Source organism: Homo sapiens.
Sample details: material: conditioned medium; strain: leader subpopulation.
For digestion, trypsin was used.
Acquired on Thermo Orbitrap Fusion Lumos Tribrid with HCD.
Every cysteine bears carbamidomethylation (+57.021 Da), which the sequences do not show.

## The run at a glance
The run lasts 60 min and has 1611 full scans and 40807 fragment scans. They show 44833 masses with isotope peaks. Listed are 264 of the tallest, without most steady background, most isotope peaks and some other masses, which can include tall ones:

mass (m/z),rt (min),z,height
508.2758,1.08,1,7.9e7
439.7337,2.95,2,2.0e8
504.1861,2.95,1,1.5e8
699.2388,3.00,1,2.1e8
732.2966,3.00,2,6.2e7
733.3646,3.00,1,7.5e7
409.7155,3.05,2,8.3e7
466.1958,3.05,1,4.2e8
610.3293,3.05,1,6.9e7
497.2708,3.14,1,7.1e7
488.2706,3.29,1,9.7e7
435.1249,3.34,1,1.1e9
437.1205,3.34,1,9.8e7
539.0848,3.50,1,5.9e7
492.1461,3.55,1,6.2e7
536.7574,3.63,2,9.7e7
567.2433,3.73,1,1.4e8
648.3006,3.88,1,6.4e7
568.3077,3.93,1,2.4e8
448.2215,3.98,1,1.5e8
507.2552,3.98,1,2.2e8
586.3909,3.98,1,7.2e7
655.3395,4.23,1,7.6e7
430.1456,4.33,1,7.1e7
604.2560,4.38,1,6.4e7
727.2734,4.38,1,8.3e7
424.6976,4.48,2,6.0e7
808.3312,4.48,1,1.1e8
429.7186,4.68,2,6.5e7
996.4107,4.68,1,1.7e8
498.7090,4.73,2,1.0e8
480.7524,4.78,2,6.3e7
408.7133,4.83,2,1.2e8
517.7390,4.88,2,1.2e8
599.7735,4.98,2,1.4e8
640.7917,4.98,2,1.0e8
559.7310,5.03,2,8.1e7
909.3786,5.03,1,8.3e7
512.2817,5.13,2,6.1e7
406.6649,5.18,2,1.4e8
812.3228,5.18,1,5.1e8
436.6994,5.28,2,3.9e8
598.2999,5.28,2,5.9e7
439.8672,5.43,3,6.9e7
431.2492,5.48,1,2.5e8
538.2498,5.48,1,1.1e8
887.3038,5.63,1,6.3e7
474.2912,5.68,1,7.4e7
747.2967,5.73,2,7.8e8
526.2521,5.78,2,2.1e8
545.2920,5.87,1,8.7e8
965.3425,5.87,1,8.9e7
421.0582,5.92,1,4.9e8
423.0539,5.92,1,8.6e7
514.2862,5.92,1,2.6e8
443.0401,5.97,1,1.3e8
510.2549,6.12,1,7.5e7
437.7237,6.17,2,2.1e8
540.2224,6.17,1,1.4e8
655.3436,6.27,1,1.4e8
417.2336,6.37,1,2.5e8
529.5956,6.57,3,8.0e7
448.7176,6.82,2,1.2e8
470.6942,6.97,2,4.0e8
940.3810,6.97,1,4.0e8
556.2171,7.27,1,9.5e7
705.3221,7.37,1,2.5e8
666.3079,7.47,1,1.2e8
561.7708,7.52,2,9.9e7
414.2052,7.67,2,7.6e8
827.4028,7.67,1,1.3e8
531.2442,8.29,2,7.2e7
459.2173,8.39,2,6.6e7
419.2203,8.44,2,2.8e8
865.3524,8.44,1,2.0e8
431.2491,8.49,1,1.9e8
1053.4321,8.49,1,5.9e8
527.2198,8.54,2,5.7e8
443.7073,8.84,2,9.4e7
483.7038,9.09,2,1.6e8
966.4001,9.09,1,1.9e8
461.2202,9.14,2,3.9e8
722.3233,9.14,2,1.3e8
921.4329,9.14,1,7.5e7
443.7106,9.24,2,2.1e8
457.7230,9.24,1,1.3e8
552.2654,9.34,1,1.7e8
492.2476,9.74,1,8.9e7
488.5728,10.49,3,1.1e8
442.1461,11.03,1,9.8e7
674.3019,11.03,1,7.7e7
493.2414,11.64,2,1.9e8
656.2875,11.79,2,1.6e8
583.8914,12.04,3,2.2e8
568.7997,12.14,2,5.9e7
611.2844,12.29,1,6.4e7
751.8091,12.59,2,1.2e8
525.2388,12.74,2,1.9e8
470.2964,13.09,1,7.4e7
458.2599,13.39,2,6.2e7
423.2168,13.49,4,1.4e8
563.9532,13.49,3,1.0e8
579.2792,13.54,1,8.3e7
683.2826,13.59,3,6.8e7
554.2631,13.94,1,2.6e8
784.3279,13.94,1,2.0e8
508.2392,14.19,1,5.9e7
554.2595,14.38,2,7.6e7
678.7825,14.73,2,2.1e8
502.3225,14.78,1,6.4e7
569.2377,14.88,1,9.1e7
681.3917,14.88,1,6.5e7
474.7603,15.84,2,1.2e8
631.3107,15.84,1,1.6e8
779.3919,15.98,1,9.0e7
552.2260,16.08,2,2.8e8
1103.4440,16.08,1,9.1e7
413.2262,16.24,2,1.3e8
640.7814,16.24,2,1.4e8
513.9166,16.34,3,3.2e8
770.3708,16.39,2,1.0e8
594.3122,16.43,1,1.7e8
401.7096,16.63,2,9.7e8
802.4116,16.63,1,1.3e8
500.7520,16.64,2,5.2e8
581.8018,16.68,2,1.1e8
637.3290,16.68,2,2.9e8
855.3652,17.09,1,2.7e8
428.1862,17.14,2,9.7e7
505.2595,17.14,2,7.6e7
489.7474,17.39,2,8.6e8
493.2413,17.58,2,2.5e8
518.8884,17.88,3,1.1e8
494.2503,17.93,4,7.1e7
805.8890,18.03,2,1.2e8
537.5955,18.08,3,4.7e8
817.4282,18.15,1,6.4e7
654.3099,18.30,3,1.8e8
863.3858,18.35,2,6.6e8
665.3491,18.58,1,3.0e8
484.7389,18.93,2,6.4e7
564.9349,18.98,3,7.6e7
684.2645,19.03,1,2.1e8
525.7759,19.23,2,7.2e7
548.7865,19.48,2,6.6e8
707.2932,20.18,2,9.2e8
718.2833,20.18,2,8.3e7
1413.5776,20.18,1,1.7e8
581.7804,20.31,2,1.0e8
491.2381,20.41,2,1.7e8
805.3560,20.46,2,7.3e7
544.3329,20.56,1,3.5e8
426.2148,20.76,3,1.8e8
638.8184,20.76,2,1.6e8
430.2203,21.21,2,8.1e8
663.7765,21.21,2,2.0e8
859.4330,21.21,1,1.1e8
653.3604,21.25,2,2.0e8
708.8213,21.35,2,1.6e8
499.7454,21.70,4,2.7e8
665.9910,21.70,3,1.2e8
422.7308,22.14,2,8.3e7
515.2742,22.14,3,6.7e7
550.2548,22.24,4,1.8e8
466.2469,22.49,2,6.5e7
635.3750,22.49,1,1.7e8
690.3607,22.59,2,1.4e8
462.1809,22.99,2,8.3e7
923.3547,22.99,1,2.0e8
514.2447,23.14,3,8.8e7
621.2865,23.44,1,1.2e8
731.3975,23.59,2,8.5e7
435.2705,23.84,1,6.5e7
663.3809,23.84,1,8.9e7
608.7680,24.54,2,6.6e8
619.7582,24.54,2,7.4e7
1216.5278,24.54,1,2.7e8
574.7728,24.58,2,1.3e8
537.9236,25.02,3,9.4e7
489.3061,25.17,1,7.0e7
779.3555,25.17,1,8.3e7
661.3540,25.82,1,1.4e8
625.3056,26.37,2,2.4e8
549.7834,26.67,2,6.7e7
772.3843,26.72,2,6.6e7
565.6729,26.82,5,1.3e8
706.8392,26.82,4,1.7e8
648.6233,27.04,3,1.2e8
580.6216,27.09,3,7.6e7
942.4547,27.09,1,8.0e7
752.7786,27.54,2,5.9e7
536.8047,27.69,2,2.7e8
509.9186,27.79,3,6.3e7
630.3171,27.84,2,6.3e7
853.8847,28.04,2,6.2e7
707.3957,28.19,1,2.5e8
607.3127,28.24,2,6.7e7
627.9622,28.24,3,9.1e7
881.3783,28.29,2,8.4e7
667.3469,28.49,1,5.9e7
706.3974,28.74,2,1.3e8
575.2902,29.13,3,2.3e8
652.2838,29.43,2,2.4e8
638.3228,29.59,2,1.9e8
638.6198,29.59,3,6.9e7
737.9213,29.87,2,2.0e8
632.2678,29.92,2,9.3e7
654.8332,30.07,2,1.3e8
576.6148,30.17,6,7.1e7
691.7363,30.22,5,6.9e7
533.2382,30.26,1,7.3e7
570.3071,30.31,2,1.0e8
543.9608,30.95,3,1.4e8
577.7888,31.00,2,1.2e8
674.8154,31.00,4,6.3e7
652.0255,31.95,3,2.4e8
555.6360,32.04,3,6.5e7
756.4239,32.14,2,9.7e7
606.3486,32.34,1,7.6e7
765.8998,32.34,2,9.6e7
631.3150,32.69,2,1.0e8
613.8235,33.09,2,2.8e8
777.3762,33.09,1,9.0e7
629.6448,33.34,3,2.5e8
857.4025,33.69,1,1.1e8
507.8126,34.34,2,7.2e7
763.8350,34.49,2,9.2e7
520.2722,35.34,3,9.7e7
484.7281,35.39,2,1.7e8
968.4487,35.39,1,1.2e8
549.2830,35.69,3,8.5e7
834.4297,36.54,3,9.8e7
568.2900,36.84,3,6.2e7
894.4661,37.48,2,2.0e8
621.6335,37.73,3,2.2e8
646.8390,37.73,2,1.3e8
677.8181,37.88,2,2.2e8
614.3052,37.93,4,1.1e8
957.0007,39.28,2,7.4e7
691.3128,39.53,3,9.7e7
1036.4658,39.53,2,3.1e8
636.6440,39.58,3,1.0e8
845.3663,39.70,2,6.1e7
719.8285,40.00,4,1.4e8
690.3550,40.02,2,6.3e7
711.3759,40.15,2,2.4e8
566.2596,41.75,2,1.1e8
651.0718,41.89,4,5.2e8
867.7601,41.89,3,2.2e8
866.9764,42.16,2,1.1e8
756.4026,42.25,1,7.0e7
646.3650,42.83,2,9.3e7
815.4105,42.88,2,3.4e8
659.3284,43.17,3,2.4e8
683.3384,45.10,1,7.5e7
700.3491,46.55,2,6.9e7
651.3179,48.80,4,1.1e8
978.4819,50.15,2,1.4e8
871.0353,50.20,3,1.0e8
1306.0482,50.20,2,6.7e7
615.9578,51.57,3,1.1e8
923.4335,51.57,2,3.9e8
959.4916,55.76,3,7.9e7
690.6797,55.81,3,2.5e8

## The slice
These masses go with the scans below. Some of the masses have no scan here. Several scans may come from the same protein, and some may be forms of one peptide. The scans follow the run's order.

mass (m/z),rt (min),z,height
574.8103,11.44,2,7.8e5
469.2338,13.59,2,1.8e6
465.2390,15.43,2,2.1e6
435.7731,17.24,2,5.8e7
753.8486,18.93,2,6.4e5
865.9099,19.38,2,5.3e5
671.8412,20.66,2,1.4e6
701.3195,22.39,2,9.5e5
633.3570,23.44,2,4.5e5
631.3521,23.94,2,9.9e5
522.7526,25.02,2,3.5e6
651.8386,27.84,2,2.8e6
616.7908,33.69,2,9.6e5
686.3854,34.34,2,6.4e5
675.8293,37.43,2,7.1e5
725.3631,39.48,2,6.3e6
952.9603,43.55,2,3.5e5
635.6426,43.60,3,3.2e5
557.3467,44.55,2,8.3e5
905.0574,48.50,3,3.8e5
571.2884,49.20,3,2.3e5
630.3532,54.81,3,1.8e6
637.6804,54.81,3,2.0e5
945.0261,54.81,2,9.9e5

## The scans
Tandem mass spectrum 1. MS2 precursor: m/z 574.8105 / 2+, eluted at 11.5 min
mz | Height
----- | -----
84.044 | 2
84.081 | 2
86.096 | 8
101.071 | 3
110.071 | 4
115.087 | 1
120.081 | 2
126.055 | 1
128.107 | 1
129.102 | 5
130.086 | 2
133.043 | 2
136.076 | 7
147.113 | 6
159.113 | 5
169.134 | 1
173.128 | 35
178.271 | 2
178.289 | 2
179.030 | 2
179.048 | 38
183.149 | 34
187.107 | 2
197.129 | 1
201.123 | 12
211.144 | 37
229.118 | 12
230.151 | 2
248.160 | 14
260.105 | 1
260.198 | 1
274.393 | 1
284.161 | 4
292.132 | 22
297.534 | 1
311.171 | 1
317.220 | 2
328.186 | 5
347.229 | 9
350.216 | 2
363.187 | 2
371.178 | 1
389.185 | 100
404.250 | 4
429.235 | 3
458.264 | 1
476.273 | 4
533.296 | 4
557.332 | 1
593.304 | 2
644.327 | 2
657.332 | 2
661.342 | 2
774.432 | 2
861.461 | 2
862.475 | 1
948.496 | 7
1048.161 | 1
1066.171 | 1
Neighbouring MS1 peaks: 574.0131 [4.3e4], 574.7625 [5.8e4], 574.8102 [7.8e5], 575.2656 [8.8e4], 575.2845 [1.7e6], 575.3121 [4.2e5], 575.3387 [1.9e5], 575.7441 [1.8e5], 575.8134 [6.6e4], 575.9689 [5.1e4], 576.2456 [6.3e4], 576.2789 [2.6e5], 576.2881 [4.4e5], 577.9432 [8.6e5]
Call: TVSSLQESGLK [near certain]
Fragment ions:
  84.044 imm. E-H2O
  84.081 imm. K-NH3
  86.096 imm. L/I
  101.071 imm. Q
  129.102 y1-H2O
  130.086 y1-NH3
  147.113 y1
  173.128 a2
  201.123 b2
  260.198 y2
  317.220 y3
  404.250 y4
  533.296 y5
  644.327 y6-NH3
  661.342 y6
  774.432 y7
  861.461 y8
  948.496 y9

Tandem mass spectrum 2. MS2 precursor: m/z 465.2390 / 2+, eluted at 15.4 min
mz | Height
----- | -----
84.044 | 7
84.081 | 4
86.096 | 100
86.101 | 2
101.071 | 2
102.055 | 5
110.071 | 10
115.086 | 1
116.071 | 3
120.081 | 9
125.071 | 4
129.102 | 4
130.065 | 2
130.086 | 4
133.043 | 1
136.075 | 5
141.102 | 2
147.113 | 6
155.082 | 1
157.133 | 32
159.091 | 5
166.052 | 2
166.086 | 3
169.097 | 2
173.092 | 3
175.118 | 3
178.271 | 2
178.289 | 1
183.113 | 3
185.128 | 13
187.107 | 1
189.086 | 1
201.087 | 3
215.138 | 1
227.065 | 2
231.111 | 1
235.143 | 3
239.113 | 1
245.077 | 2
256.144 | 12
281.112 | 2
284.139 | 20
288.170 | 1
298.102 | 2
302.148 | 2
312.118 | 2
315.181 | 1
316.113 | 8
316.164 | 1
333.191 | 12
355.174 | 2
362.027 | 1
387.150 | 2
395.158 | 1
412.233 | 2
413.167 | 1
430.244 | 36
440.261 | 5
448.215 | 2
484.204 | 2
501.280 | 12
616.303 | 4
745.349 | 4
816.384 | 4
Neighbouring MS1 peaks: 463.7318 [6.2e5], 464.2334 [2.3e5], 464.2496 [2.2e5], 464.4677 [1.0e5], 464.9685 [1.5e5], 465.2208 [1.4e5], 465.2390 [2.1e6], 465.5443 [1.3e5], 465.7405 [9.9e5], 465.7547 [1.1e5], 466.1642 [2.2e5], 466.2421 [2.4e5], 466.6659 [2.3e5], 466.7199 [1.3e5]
Call: LAEDAPWK [near certain]
Fragment ions:
  84.044 imm. E-H2O
  84.081 imm. K-NH3
  86.096 imm. L/I
  102.055 imm. E
  129.102 y1-H2O
  130.086 y1-NH3
  141.102 internal AP-CO
  147.113 y1
  157.133 a2
  159.091 imm. W
  169.097 internal AP
  173.092 internal AE-CO
  185.128 b2
  201.087 internal AE
  227.065 internal ED-H2O
  245.077 internal ED
  256.144 internal PW-CO
  284.139 internal PW
  298.102 internal AED-H2O
  315.181 y2-H2O
  316.113 internal AED
  316.164 y2-NH3
  333.191 y2
  355.174 internal APW
  387.150 internal AEDA
  412.233 y3-H2O
  413.167 internal EDAP
  430.244 y3
  501.280 y4
  616.303 y5
  745.349 y6
  816.384 y7

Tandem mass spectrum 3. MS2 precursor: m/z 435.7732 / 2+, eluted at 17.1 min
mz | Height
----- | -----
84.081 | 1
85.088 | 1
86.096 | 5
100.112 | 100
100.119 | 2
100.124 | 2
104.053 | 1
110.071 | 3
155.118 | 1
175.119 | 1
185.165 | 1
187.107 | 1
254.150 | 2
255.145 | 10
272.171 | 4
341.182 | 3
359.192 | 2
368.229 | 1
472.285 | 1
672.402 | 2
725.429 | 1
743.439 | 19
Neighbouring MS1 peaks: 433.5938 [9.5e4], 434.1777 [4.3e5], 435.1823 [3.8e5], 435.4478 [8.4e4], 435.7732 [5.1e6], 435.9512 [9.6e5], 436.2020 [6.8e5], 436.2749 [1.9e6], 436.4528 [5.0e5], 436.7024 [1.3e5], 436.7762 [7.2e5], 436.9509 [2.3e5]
Call: VLSSIRVP [toss-up]
Fragment ions:
  86.096 imm. L/I
  185.165 a2

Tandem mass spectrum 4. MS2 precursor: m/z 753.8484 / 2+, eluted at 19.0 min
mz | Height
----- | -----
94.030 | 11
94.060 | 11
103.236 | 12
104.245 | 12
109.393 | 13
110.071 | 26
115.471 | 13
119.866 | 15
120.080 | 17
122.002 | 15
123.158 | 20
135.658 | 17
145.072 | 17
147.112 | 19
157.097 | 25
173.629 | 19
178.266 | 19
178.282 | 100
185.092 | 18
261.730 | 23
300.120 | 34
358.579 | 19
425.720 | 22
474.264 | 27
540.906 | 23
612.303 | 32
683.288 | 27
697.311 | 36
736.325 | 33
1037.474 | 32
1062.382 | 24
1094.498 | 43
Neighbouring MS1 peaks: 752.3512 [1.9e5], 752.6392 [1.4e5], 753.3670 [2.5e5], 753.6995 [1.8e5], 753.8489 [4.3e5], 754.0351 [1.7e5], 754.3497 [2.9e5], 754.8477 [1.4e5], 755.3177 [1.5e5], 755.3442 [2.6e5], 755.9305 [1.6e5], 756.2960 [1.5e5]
Call: unknown

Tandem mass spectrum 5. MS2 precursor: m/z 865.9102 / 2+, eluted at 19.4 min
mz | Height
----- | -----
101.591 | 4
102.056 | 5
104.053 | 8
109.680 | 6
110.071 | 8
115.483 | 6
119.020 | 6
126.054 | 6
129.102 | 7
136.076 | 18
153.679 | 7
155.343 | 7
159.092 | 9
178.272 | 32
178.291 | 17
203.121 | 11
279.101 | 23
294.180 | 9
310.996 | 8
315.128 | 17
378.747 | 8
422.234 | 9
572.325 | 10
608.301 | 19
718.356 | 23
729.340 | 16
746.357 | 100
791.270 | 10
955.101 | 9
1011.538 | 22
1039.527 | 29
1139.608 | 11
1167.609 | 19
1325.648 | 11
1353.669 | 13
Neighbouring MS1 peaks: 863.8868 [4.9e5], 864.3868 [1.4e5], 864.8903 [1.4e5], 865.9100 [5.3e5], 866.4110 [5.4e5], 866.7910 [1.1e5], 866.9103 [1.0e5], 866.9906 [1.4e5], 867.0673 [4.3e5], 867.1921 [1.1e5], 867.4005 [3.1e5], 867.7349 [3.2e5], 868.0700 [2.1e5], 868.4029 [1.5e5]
Call: RPQYSNPPVQGEVME [very likely]
Fragment ions:
  102.056 imm. E
  104.053 imm. M
  136.076 imm. Y
  279.101 y2
  294.180 internal PPV
  315.128 internal QGE
  608.301 internal PPVQGE
  718.356 b13-NH3^2
  729.340 b6-NH3
  746.357 b6
  1011.538 a9
  1039.527 b9
  1167.609 b10
  1353.669 b12

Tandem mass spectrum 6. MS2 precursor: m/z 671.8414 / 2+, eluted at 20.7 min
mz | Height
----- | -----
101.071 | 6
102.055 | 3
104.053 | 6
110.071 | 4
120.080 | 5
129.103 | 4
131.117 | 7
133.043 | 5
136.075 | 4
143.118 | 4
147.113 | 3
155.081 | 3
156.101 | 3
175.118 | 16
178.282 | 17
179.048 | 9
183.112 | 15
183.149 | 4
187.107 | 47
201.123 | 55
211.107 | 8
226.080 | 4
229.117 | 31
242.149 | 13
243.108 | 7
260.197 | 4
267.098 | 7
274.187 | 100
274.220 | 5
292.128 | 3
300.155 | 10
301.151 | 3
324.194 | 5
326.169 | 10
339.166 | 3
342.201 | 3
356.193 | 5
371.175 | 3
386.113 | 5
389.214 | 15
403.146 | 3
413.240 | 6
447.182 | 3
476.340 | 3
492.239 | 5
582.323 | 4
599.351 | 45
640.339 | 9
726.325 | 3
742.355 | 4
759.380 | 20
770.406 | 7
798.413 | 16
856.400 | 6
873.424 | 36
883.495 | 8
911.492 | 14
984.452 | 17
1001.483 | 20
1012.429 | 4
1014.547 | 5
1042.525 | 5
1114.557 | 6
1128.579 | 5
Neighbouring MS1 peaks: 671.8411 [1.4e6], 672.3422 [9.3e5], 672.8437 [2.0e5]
Call: EVIQNCPIDVR [near certain]
Fragment ions:
  101.071 imm. Q
  102.055 a1
  133.043 imm. C(cam)
  175.118 y1
  201.123 a2
  211.107 b2-H2O
  229.117 b2
  242.149 internal IQ
  243.108 internal QN
  274.187 y2
  324.194 b3-H2O
  326.169 internal PID
  342.201 b3
  356.193 internal IQN
  371.175 internal CPI
  389.214 y3
  492.239 y8-H2O^2
  582.323 y5-NH3
  599.351 y5
  726.325 b6-H2O
  742.355 y6-NH3
  759.380 y6
  856.400 y7-NH3
  873.424 y7
  984.452 y8-NH3
  1001.483 y8
  1114.557 y9

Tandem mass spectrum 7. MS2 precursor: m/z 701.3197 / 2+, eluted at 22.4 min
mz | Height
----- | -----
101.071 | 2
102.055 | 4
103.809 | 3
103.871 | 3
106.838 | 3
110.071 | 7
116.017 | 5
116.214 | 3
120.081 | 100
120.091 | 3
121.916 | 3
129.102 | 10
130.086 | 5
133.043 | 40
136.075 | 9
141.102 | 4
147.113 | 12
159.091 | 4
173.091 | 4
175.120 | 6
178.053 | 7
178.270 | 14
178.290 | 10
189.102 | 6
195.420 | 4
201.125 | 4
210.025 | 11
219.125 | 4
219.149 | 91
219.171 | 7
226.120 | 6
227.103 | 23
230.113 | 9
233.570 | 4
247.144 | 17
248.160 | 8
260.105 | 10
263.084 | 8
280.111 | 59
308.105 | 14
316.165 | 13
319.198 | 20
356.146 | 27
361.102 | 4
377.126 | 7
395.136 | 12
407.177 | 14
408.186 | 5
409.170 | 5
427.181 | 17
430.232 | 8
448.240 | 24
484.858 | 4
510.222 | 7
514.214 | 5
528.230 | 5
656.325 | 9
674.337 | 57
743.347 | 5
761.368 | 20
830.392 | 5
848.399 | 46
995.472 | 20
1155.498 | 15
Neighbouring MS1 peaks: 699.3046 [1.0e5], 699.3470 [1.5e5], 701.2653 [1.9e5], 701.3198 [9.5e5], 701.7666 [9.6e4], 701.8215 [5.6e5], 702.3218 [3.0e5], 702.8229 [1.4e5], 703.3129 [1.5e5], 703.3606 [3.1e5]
Call: FVCFSSPEEATK [near certain]
Fragment ions:
  102.055 imm. E
  120.081 imm. F
  129.102 y1-H2O
  130.086 y1-NH3
  133.043 imm. C(cam)
  147.113 y1
  173.091 internal AT
  219.149 a2
  227.103 internal PE
  247.144 b2
  248.160 y2
  260.105 internal VC
  280.111 internal CF-CO
  308.105 internal CF
  319.198 y3
  356.146 internal PEE
  377.126 internal CFS-H2O
  395.136 internal CFS
  407.177 b3
  427.181 internal PEEA
  430.232 y4-H2O
  448.240 y4
  528.230 internal PEEAT
  656.325 y6-H2O
  674.337 y6
  761.368 y7
  830.392 y8-H2O
  848.399 y8
  995.472 y9
  1155.498 y10

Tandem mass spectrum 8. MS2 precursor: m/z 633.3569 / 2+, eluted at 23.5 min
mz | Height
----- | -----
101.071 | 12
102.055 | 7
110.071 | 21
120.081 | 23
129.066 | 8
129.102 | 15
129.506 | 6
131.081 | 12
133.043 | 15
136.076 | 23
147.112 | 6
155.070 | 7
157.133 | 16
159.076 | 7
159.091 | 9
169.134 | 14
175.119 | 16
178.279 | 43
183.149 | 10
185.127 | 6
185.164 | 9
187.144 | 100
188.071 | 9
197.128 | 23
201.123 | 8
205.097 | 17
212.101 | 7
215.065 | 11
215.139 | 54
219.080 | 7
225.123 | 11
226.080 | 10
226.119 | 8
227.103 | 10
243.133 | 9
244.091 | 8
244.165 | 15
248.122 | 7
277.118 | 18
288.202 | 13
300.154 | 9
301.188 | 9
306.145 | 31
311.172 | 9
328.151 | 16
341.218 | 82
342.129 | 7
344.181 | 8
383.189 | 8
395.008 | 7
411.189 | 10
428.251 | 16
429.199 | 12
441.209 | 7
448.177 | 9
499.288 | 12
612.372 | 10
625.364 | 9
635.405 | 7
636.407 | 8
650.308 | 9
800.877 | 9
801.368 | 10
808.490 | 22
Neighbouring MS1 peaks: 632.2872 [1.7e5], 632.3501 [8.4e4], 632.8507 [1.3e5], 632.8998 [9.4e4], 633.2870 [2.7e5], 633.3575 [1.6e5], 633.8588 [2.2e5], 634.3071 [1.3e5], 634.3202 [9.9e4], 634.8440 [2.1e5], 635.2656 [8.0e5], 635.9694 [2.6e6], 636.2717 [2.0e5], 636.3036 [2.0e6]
Call: TLENPVLASPPK [near certain]
Fragment ions:
  102.055 imm. E
  129.102 y1-H2O
  147.112 y1
  187.144 a2
  197.128 b2-H2O
  215.139 b2
  244.165 y2
  311.172 internal NPV
  341.218 y3
  344.181 b3
  428.251 y4
  499.288 y5
  612.372 y6
  808.490 y8

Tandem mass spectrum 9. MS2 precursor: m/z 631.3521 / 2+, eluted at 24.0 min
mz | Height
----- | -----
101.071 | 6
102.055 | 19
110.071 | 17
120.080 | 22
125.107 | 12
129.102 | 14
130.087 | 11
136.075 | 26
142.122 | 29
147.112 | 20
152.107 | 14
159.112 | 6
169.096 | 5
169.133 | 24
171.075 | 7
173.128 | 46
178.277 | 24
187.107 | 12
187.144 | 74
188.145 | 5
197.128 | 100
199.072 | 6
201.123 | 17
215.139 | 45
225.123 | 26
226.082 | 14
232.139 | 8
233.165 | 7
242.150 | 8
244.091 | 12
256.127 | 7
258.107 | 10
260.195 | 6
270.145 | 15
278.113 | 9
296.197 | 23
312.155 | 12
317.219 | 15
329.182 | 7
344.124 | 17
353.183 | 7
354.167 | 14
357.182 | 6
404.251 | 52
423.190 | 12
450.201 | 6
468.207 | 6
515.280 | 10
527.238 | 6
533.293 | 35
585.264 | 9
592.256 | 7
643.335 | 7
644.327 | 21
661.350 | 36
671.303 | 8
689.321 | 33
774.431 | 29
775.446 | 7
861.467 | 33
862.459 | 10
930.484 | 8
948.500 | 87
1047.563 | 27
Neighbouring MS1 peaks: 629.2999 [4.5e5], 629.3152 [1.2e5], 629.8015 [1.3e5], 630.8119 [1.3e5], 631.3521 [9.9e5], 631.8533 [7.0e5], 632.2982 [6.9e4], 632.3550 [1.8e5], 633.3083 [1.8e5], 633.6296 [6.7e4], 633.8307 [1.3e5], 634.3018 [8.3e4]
Compared with scan 1, this peptide measures about 113.08 Da heavier. Recurring here: scan 1's y2, y3, y4, y5, y6, y7, y8 and y9.
Call: LTVSSLQESGLK [near certain]
Fragment ions:
  101.071 imm. Q
  102.055 imm. E
  129.102 y1-H2O
  130.087 y1-NH3
  147.112 y1
  159.112 internal VS-CO
  169.096 internal VS-H2O
  173.128 internal TV-CO
  187.107 internal VS
  187.144 a2
  188.145 a2 iso1
  197.128 b2-H2O
  201.123 internal TV
  215.139 b2
  242.150 internal LQ
  258.107 internal QE
  260.195 y2
  296.197 b3-H2O
  317.219 y3
  329.182 internal SLQ
  404.251 y4
  515.280 y5-H2O
  533.293 y5
  643.335 y6-H2O
  644.327 y6-NH3
  661.350 y6
  774.431 y7
  861.467 y8
  930.484 y9-H2O
  948.500 y9
  1047.563 y10

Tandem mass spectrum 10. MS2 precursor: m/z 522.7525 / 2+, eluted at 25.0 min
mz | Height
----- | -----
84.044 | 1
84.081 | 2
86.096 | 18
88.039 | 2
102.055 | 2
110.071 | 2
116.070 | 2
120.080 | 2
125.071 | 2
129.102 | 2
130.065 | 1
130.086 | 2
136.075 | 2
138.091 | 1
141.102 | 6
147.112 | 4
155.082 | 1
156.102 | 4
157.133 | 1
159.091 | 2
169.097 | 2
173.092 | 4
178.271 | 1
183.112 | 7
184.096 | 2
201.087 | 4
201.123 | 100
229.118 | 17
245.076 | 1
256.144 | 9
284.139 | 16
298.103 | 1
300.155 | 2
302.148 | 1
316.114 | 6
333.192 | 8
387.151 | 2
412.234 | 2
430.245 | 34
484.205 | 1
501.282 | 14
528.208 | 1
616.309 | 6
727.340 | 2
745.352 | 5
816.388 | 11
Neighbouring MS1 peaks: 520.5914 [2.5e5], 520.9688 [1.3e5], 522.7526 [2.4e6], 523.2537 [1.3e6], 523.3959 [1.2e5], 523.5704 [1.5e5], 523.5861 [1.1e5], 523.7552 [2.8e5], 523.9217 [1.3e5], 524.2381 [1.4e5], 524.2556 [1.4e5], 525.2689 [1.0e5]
Against scan 2, the neutral mass is about 115.03 Da heavier. The peaks in common include that scan's y1, y2, y3, y4, y5, y6 and y7. Moved by the same mass: that scan's b2 to 300.155 (b3 here).
Call: DLAEDAPWK [near certain]
Fragment ions:
  84.044 imm. E-H2O
  84.081 imm. K-NH3
  86.096 imm. L/I
  88.039 a1
  102.055 imm. E
  129.102 y1-H2O
  130.086 y1-NH3
  141.102 internal AP-CO
  147.112 y1
  159.091 imm. W
  169.097 internal AP
  173.092 internal AE-CO
  201.087 internal AE
  201.123 a2
  229.118 b2
  245.076 internal ED
  256.144 internal PW-CO
  284.139 internal PW
  298.103 internal AED-H2O
  300.155 b3
  316.114 internal AED
  333.192 y2
  387.151 internal AEDA
  412.234 y3-H2O
  430.245 y3
  501.282 y4
  616.309 y5
  727.340 y6-H2O
  745.352 y6
  816.388 y7

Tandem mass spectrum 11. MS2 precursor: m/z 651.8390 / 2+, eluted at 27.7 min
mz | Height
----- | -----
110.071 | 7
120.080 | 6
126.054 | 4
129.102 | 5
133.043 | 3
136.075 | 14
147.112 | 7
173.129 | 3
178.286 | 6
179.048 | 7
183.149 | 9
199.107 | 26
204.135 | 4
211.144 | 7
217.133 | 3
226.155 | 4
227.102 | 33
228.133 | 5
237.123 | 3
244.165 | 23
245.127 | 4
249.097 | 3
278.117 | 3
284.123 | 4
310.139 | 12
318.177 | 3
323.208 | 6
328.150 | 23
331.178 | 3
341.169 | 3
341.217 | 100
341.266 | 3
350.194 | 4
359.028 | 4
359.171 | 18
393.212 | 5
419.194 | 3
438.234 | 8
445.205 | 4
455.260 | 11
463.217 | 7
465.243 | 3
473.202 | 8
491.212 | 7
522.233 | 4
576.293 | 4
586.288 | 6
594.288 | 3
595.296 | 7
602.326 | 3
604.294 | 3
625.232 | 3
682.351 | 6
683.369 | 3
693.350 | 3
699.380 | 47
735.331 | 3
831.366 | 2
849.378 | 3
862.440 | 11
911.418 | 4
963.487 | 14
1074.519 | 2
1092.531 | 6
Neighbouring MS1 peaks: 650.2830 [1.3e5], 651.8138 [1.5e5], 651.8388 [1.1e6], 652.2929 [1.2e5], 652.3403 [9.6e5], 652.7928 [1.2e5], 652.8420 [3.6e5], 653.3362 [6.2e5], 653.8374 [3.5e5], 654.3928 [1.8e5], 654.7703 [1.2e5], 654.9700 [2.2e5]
Call: IPETYPFNPPK [near certain]
Fragment ions:
  120.080 imm. F
  129.102 y1-H2O
  136.075 imm. Y
  147.112 y1
  183.149 a2
  199.107 internal PE-CO
  211.144 b2
  217.133 internal PF-CO
  226.155 y2-H2O
  227.102 internal PE
  244.165 y2
  245.127 internal PF
  310.139 internal PET-H2O
  323.208 y3-H2O
  328.150 internal PET
  341.217 y3
  350.194 y6^2
  359.171 internal PFN
  438.234 y4-NH3
  455.260 y4
  491.212 internal PETY
  522.233 internal YPFN
  586.288 b5-H2O
  595.296 y10^2
  602.326 y5
  604.294 b5
  682.351 y6-NH3
  699.380 y6
  735.331 internal PETYPF
  862.440 y7
  963.487 y8
  1074.519 y9-H2O
  1092.531 y9

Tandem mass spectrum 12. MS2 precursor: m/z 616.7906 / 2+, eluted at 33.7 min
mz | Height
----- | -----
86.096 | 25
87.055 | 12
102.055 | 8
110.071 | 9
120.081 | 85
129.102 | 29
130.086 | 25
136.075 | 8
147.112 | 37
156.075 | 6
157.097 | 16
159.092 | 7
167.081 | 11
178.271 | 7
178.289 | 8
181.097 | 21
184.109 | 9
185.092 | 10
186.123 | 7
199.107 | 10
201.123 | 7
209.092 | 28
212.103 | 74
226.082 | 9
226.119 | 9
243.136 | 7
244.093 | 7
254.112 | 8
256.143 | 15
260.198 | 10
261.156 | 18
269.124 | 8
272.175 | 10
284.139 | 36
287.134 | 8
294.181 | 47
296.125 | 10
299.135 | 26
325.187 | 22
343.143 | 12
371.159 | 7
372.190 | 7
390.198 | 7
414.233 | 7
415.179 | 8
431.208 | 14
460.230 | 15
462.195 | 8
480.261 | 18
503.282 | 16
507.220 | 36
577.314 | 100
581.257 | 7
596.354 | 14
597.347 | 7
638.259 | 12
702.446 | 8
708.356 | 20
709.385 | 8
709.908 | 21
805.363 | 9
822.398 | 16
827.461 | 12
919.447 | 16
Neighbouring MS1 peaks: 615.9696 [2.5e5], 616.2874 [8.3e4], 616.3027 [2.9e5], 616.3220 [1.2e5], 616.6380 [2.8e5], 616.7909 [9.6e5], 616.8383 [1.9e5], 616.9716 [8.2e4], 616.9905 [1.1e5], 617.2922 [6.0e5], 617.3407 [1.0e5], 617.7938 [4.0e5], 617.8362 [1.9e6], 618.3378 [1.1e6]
Call: EPSPNMPWFK [near certain]
Fragment ions:
  87.055 imm. N
  102.055 a1
  120.081 imm. F
  129.102 y1-H2O
  130.086 y1-NH3
  147.112 y1
  157.097 internal PS-CO
  159.092 imm. W
  167.081 internal PS-H2O
  184.109 internal PN-CO
  185.092 internal PS
  199.107 a2
  209.092 b2-H2O
  212.103 internal PN
  256.143 internal PW-CO
  284.139 internal PW
  294.181 y2
  296.125 b3-H2O
  299.135 internal SPN
  343.143 internal PNM
  415.179 internal MPW
  431.208 internal PWF
  460.230 y7^2
  480.261 y3
  507.220 b5-H2O
  577.314 y4
  638.259 b6-H2O
  708.356 y5
  805.363 y6-NH3
  822.398 y6
  919.447 y7

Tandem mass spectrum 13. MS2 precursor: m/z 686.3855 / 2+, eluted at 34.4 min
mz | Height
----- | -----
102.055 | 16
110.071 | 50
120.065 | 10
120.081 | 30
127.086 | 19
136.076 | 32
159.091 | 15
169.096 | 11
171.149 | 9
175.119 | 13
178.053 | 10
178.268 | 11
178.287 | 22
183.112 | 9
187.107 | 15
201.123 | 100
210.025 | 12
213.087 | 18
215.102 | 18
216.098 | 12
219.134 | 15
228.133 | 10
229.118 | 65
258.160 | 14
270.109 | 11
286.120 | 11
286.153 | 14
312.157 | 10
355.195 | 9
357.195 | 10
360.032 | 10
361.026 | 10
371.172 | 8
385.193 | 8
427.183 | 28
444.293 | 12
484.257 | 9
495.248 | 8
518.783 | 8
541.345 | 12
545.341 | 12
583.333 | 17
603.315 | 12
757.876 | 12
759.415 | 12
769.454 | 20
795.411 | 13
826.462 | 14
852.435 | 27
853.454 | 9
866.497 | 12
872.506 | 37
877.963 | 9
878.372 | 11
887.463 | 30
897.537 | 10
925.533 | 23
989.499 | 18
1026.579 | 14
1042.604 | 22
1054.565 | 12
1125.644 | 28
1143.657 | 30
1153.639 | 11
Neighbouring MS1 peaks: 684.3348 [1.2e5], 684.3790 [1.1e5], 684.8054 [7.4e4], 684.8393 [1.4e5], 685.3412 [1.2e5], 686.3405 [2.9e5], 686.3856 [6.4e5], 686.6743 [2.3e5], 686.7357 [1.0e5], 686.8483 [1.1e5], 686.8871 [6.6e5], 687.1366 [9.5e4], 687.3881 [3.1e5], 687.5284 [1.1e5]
Call: VETGILRPGMVVT [near certain]
Fragment ions:
  102.055 y1-H2O
  120.065 y1
  201.123 a2
  219.134 y2
  229.118 b2
  286.120 internal PGM
  312.157 b3-H2O
  484.257 internal PGMVV
  518.783 b10-H2O^2
  603.315 y6
  759.415 y7
  769.454 b7
  866.497 b8
  872.506 y8
  1026.579 a10
  1042.604 y10
  1054.565 b10
  1125.644 y11-H2O
  1143.657 y11
  1153.639 b11

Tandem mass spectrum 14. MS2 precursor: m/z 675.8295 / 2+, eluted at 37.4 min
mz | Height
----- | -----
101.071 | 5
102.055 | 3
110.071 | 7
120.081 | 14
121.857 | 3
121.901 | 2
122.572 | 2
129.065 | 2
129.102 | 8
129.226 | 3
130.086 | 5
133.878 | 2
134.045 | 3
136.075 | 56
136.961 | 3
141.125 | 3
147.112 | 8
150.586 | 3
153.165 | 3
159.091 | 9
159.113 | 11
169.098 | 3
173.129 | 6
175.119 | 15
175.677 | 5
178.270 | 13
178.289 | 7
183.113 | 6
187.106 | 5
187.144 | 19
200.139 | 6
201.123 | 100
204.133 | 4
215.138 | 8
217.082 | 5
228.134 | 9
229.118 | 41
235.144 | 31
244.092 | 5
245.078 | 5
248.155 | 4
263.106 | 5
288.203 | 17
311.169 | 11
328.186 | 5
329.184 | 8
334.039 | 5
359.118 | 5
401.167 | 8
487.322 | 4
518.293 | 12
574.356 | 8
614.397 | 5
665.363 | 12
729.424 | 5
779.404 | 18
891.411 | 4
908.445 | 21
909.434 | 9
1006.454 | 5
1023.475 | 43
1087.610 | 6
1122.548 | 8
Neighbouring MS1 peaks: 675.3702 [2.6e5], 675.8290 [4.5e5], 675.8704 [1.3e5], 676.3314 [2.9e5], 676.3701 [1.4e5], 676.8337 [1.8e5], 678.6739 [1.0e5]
Call: DLVDENFTELR [near certain]
Fragment ions:
  102.055 imm. E
  120.081 imm. F
  175.119 y1
  201.123 a2
  217.082 internal DE-CO
  229.118 b2
  244.092 internal EN
  245.078 internal DE
  288.203 y2
  328.186 b3
  359.118 internal DEN
  518.293 y4
  665.363 y5
  779.404 y6
  891.411 y7-NH3
  908.445 y7
  1006.454 y8-NH3
  1023.475 y8
  1122.548 y9

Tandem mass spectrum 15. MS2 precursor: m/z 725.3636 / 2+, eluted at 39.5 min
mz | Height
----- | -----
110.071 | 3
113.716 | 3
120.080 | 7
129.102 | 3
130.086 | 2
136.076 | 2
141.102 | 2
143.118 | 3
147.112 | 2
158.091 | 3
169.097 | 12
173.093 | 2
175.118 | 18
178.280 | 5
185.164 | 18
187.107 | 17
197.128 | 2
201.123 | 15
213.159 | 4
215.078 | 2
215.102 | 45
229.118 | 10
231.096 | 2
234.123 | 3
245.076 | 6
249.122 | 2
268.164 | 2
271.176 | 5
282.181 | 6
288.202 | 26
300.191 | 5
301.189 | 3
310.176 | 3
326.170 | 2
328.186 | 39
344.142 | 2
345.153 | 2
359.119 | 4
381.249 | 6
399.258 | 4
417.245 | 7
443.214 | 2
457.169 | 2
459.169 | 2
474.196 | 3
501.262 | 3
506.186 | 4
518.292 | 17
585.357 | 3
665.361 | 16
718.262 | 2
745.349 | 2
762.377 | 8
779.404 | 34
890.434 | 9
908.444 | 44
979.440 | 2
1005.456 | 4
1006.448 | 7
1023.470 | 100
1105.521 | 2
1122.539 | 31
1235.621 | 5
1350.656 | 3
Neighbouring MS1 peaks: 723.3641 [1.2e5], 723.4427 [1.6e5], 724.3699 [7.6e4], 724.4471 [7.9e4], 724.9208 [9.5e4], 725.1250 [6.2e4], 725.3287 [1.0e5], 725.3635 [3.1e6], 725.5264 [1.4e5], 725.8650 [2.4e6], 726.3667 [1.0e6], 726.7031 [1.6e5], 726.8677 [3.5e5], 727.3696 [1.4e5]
Relative to scan 14, this peptide measures about 99.07 Da heavier. The peaks in common include that scan's y1, y2, y4, y5, y6, y7, y8 and y9. Moved by the same mass: that scan's b2 to 328.186 (b3 here).
Call: VDLVDENFTELR [near certain]
Fragment ions:
  120.080 imm. F
  158.091 y1-NH3
  175.118 y1
  185.164 internal LV-CO
  187.107 a2
  201.123 internal DL-CO
  213.159 internal LV
  215.102 b2
  229.118 internal DL
  231.096 internal TE
  245.076 internal DE
  249.122 internal FT
  271.176 y2-NH3
  288.202 y2
  300.191 a3
  310.176 b3-H2O
  328.186 b3
  344.142 internal VDE
  359.119 internal DEN
  417.245 y3
  443.214 internal DLVD
  501.262 y4-NH3
  506.186 internal DENF
  518.292 y4
  665.361 y5
  762.377 y6-NH3
  779.404 y6
  890.434 y7-H2O
  908.444 y7
  1005.456 y8-H2O
  1006.448 y8-NH3
  1023.470 y8
  1105.521 y9-NH3
  1122.539 y9
  1235.621 y10
  1350.656 y11

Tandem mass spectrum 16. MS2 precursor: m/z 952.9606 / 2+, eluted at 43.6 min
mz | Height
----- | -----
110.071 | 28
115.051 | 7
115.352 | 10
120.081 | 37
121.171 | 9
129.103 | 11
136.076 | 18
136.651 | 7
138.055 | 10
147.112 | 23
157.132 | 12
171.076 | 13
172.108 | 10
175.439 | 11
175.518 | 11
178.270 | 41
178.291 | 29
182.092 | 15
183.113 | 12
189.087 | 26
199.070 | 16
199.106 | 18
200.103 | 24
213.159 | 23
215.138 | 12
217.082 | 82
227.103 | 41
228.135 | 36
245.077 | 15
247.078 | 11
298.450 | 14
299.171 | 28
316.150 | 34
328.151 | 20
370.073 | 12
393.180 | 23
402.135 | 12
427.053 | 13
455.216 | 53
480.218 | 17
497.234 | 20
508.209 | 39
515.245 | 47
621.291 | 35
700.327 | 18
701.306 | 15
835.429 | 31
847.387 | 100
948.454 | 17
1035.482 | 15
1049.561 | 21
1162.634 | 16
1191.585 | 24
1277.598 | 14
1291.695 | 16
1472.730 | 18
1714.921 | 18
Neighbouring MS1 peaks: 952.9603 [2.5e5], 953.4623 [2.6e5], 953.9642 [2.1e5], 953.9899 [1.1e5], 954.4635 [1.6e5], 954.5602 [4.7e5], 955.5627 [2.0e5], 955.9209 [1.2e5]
Call: SEVQAIIESTPELDMDK [near certain]
Fragment ions:
  129.103 y1-H2O
  147.112 y1
  189.087 a2
  199.070 b2-H2O
  217.082 b2
  299.171 internal VQA
  316.150 b3
  328.151 internal TPE
  393.180 y3
  455.216 internal PELD
  497.234 b5-H2O
  508.209 y4
  515.245 b5
  621.291 y5
  847.387 y7
  1277.598 y11

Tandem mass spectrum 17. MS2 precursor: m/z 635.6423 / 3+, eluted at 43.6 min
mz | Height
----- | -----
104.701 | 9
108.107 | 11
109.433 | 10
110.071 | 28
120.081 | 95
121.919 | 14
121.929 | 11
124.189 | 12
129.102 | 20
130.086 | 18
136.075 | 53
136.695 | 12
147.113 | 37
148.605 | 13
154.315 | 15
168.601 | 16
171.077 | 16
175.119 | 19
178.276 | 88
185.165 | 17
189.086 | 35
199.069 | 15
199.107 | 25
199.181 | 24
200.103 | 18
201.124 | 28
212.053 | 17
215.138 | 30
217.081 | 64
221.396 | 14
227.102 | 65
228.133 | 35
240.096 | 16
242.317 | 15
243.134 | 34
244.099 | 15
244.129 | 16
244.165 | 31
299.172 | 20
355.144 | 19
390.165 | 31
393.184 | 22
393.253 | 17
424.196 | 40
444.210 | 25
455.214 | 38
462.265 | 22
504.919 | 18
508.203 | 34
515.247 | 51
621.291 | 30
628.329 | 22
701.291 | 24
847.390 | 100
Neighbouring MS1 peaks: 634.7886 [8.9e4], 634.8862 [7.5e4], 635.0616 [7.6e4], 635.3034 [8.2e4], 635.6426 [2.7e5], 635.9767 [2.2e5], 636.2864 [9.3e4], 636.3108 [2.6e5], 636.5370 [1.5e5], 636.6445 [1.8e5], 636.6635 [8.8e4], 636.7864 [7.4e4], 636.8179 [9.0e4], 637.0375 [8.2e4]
The same neutral mass as scan 16, in a different charge state and at about the same time. Shared peaks include scan 16's b2, b5, y1, y3, y4, y5 and y7.
Call: SEVQAIIESTPELDMDK [near certain]
Fragment ions:
  129.102 y1-H2O
  130.086 y1-NH3
  147.113 y1
  189.086 a2
  199.069 b2-H2O
  217.081 b2
  244.129 y2-H2O
  299.172 internal VQA
  393.184 y3
  424.196 y7^2
  444.210 b4
  455.214 internal PELD
  508.203 y4
  515.247 b5
  621.291 y5
  628.329 b6
  847.390 y7

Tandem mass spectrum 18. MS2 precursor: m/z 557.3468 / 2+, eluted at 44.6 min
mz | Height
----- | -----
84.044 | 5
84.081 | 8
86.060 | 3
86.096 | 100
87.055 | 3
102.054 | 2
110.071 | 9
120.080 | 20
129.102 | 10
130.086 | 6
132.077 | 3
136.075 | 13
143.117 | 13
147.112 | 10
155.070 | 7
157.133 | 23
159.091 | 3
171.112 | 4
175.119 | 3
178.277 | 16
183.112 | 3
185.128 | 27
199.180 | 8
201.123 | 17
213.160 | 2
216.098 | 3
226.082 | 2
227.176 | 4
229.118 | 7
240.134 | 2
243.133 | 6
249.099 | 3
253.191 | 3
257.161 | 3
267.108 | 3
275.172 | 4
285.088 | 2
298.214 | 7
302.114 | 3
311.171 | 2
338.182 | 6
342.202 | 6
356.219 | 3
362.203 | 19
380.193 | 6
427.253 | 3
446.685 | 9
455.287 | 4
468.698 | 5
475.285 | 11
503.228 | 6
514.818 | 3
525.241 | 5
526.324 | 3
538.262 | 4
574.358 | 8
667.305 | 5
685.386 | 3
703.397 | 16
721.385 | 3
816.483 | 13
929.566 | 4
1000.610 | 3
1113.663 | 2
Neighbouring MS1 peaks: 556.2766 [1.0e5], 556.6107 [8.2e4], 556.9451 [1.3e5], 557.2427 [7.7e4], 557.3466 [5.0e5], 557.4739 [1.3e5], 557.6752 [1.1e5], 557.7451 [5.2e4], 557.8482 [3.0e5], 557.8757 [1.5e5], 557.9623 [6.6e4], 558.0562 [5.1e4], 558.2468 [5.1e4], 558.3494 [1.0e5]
Call: IALLEVLSQK [near certain]
Fragment ions:
  84.044 imm. E-H2O
  84.081 imm. K-NH3
  86.096 imm. L/I
  102.054 imm. E
  129.102 y1-H2O
  130.086 y1-NH3
  147.112 y1
  157.133 a2
  183.112 internal LS-H2O
  185.128 b2
  199.180 internal LL-CO
  201.123 internal LS
  213.160 internal VL
  216.098 internal SQ
  227.176 internal LL
  229.118 internal EV
  243.133 internal LE
  257.161 y2-H2O
  275.172 y2
  298.214 b3
  342.202 internal LEV
  356.219 internal LLE
  362.203 y3
  427.253 internal ALLE
  455.287 internal LLEV
  475.285 y4
  574.358 y5
  685.386 y6-H2O
  703.397 y6
  816.483 y7
  929.566 y8
  1000.610 y9

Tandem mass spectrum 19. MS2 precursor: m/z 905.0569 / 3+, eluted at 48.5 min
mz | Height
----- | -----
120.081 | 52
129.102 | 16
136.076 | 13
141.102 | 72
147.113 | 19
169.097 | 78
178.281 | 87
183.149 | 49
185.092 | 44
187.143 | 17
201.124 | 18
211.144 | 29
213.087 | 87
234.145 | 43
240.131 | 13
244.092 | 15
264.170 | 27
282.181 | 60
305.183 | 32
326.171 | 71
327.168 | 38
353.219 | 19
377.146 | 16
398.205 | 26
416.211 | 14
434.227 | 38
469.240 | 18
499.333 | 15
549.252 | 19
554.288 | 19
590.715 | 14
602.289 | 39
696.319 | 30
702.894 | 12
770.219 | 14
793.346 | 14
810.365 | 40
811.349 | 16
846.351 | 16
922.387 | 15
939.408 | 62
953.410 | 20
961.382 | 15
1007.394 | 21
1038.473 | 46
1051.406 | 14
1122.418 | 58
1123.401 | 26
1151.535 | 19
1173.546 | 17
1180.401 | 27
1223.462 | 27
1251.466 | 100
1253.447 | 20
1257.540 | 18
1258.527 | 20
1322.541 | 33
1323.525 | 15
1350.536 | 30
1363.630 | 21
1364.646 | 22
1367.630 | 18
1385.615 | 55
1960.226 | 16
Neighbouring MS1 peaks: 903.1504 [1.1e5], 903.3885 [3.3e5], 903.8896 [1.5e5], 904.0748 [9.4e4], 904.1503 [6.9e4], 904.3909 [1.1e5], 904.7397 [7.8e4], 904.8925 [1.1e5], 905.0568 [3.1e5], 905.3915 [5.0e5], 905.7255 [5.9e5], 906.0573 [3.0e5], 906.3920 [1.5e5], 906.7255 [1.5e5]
Call: APLATGEDDDDEVPDLVENFDEASK with a sodium ion in place of a proton (+21.982 Da); the site is not settled [very likely]
Fragment ions:
  120.081 imm. F
  129.102 y1-H2O
  141.102 a2
  147.113 y1
  169.097 b2
  183.149 internal PL-CO
  185.092 internal PD-CO
  211.144 internal PL
  213.087 internal PD
  234.145 y2
  244.092 internal EN
  264.170 b3-H2O
  282.181 b3
  305.183 y3
  326.171 internal EVP
  353.219 b4
  377.146 internal NFD
  416.211 y4-H2O
  434.227 y4
  549.252 y5
  696.319 y6
  793.346 y7-NH3
  810.365 y7
  922.387 y16^2
  939.408 y8
  1007.394 b10
  1038.473 y9
  1122.418 b11
  1223.462 a12
  1251.466 b12
  1322.541 a13
  1350.536 b13
  1363.630 y12

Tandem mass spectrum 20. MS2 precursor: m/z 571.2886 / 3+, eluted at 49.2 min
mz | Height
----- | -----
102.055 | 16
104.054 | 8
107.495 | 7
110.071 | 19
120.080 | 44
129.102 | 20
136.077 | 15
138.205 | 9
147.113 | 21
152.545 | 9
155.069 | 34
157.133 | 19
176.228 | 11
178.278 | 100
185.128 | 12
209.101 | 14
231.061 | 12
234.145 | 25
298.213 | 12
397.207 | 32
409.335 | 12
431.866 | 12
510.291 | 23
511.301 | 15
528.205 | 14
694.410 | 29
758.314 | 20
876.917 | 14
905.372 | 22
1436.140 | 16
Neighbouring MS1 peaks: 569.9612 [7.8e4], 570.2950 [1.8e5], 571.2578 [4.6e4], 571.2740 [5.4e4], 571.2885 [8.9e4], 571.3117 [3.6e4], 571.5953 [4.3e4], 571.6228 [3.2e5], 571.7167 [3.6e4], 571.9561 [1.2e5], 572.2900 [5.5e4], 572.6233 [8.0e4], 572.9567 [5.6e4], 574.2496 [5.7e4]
Call: AHMGMFTELAILYSK [near certain]
Fragment ions:
  102.055 imm. E
  104.054 imm. M
  110.071 imm. H
  120.080 imm. F
  129.102 y1-H2O
  136.077 imm. Y
  147.113 y1
  157.133 internal LA-CO
  185.128 internal LA
  209.101 b2
  234.145 y2
  298.213 internal LAI
  397.207 y3
  510.291 y4
  528.205 b5
  694.410 y6
  758.314 b7-H2O
  905.372 b8

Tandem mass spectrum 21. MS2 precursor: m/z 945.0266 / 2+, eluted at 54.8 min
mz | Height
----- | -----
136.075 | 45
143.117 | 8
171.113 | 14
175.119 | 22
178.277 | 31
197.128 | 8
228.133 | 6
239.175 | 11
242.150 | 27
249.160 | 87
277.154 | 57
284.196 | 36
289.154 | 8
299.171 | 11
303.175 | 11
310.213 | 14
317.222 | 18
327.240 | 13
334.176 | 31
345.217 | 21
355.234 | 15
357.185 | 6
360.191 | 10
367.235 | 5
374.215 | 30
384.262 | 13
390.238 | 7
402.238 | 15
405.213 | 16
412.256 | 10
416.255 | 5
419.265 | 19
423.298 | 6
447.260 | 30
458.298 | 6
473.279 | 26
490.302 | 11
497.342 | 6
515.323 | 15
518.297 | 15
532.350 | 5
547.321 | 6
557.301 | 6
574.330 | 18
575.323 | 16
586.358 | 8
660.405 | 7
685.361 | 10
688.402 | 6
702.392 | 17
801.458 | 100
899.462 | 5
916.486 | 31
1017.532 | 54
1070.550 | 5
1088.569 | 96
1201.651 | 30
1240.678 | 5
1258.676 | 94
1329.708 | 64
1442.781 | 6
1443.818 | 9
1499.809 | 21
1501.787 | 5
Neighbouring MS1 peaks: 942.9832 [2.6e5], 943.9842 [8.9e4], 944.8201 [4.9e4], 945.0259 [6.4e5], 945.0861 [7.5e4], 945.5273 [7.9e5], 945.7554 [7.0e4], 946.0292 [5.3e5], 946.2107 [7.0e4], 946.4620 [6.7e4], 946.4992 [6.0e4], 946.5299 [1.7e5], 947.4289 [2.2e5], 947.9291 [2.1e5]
Call: LYIGLAGLATDVQTVAQR [near certain]
Fragment ions:
  136.075 imm. Y
  143.117 internal IG-CO
  171.113 internal IG
  175.119 y1
  228.133 internal VQ
  242.150 internal GLA
  249.160 a2
  277.154 b2
  284.196 internal IGL
  299.171 internal VAQ
  303.175 y2
  334.176 internal YIG
  355.234 internal IGLA
  357.185 y3-NH3
  374.215 y3
  390.238 b3
  419.265 a4
  447.260 b4
  473.279 y4
  557.301 y5-NH3
  574.330 y5
  660.405 a7
  685.361 y6-NH3
  688.402 b7
  702.392 y6
  801.458 y7
  899.462 y8-NH3
  916.486 y8
  1017.532 y9
  1070.550 y10-H2O
  1088.569 y10
  1201.651 y11
  1258.676 y12
  1329.708 y13
  1442.781 y14
  1499.809 y15

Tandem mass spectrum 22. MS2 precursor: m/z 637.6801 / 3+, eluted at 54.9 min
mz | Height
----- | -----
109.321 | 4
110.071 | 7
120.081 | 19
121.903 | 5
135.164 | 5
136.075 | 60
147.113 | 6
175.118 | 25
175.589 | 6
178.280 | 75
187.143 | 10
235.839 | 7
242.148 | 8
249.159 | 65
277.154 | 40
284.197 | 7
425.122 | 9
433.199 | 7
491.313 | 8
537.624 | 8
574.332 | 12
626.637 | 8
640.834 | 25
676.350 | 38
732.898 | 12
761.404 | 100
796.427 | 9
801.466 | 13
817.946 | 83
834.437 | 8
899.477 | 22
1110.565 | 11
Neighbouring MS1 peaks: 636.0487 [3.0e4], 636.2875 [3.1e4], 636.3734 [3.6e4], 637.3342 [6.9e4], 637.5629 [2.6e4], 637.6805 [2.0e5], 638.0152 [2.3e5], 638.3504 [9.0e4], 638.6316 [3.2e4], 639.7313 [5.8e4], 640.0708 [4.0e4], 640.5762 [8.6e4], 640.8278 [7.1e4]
Relative to scan 21, the neutral mass is about 21.98 Da heavier. The peaks in common include scan 21's b2, y1, y5 and y7.
Call: LYIGLAGLATDVQTVAQR with a sodium ion in place of a proton (+21.982 Da); the site is not settled [very likely]
Fragment ions:
  136.075 imm. Y
  175.118 y1
  242.148 internal GLA
  249.159 a2
  277.154 b2
  284.197 internal IGL
  574.332 y5
  640.834 y12^2
  676.350 y13^2
  732.898 y14^2
  761.404 y15^2
  801.466 y7
  817.946 y16^2
  899.477 y17^2

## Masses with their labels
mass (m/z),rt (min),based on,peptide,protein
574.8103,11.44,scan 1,TVSSLQESGLK,FLNA
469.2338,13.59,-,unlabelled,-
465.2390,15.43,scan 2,LAEDAPWK,FLNA (or a close relative)
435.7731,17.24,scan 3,VLSSIRVP (only a guess),"AP3B1 (or a close relative), if the peptide is right"
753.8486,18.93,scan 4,unlabelled,-
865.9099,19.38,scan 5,RPQYSNPPVQGEVME,YBX1
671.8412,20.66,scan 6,EVIQNCPIDVR,ACTR3 (or a close relative)
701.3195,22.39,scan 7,FVCFSSPEEATK,PABPC1 (or a close relative)
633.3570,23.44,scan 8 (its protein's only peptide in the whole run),TLENPVLASPPK,TRPV2 (rests on one peptide)
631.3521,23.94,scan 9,LTVSSLQESGLK,FLNA
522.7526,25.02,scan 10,DLAEDAPWK,FLNA (or a close relative)
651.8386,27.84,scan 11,IPETYPFNPPK,UBE2K
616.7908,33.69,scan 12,EPSPNMPWFK,EEF1A2
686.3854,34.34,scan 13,VETGILRPGMVVT,EEF1A2
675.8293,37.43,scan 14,DLVDENFTELR,UBE2K
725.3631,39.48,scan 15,VDLVDENFTELR,UBE2K
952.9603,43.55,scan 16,SEVQAIIESTPELDMDK,SPAG9
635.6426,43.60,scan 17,SEVQAIIESTPELDMDK,SPAG9
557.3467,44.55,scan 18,IALLEVLSQK,FLNA (or a close relative)
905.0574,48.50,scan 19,"APLATGEDDDDEVPDLVENFDEASK, carrying a sodium ion in place of a proton (+21.982 Da) at an undetermined site",BTF3
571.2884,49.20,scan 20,AHMGMFTELAILYSK,CLTC (or a close relative)
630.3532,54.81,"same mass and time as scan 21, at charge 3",LYIGLAGLATDVQTVAQR,PSMB3
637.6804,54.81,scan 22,LYIGLAGLATDVQTVAQR with a sodium ion in place of a proton (+21.982 Da); the site is not settled,PSMB3
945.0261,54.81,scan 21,LYIGLAGLATDVQTVAQR,PSMB3

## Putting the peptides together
- Scans 1, 2, 9, 10 and 18: 5 peptides of Filamin-A (FLNA, P21333). These scans cover residues 34-42, 78-87 and 2335-2346 of its 2647 residues. 3 of the peptides could also come from a close relative.
- Scans 11, 14 and 15: 3 peptides of Ubiquitin-conjugating enzyme E2 K (UBE2K, P61086). These scans cover residues 29-40 and 62-72 of its 200 residues.
- Scans 12 and 13: 2 peptides of Elongation factor 1-alpha 2 (EEF1A2, Q05639). These scans cover residues 203-212 and 267-279 of its 463 residues.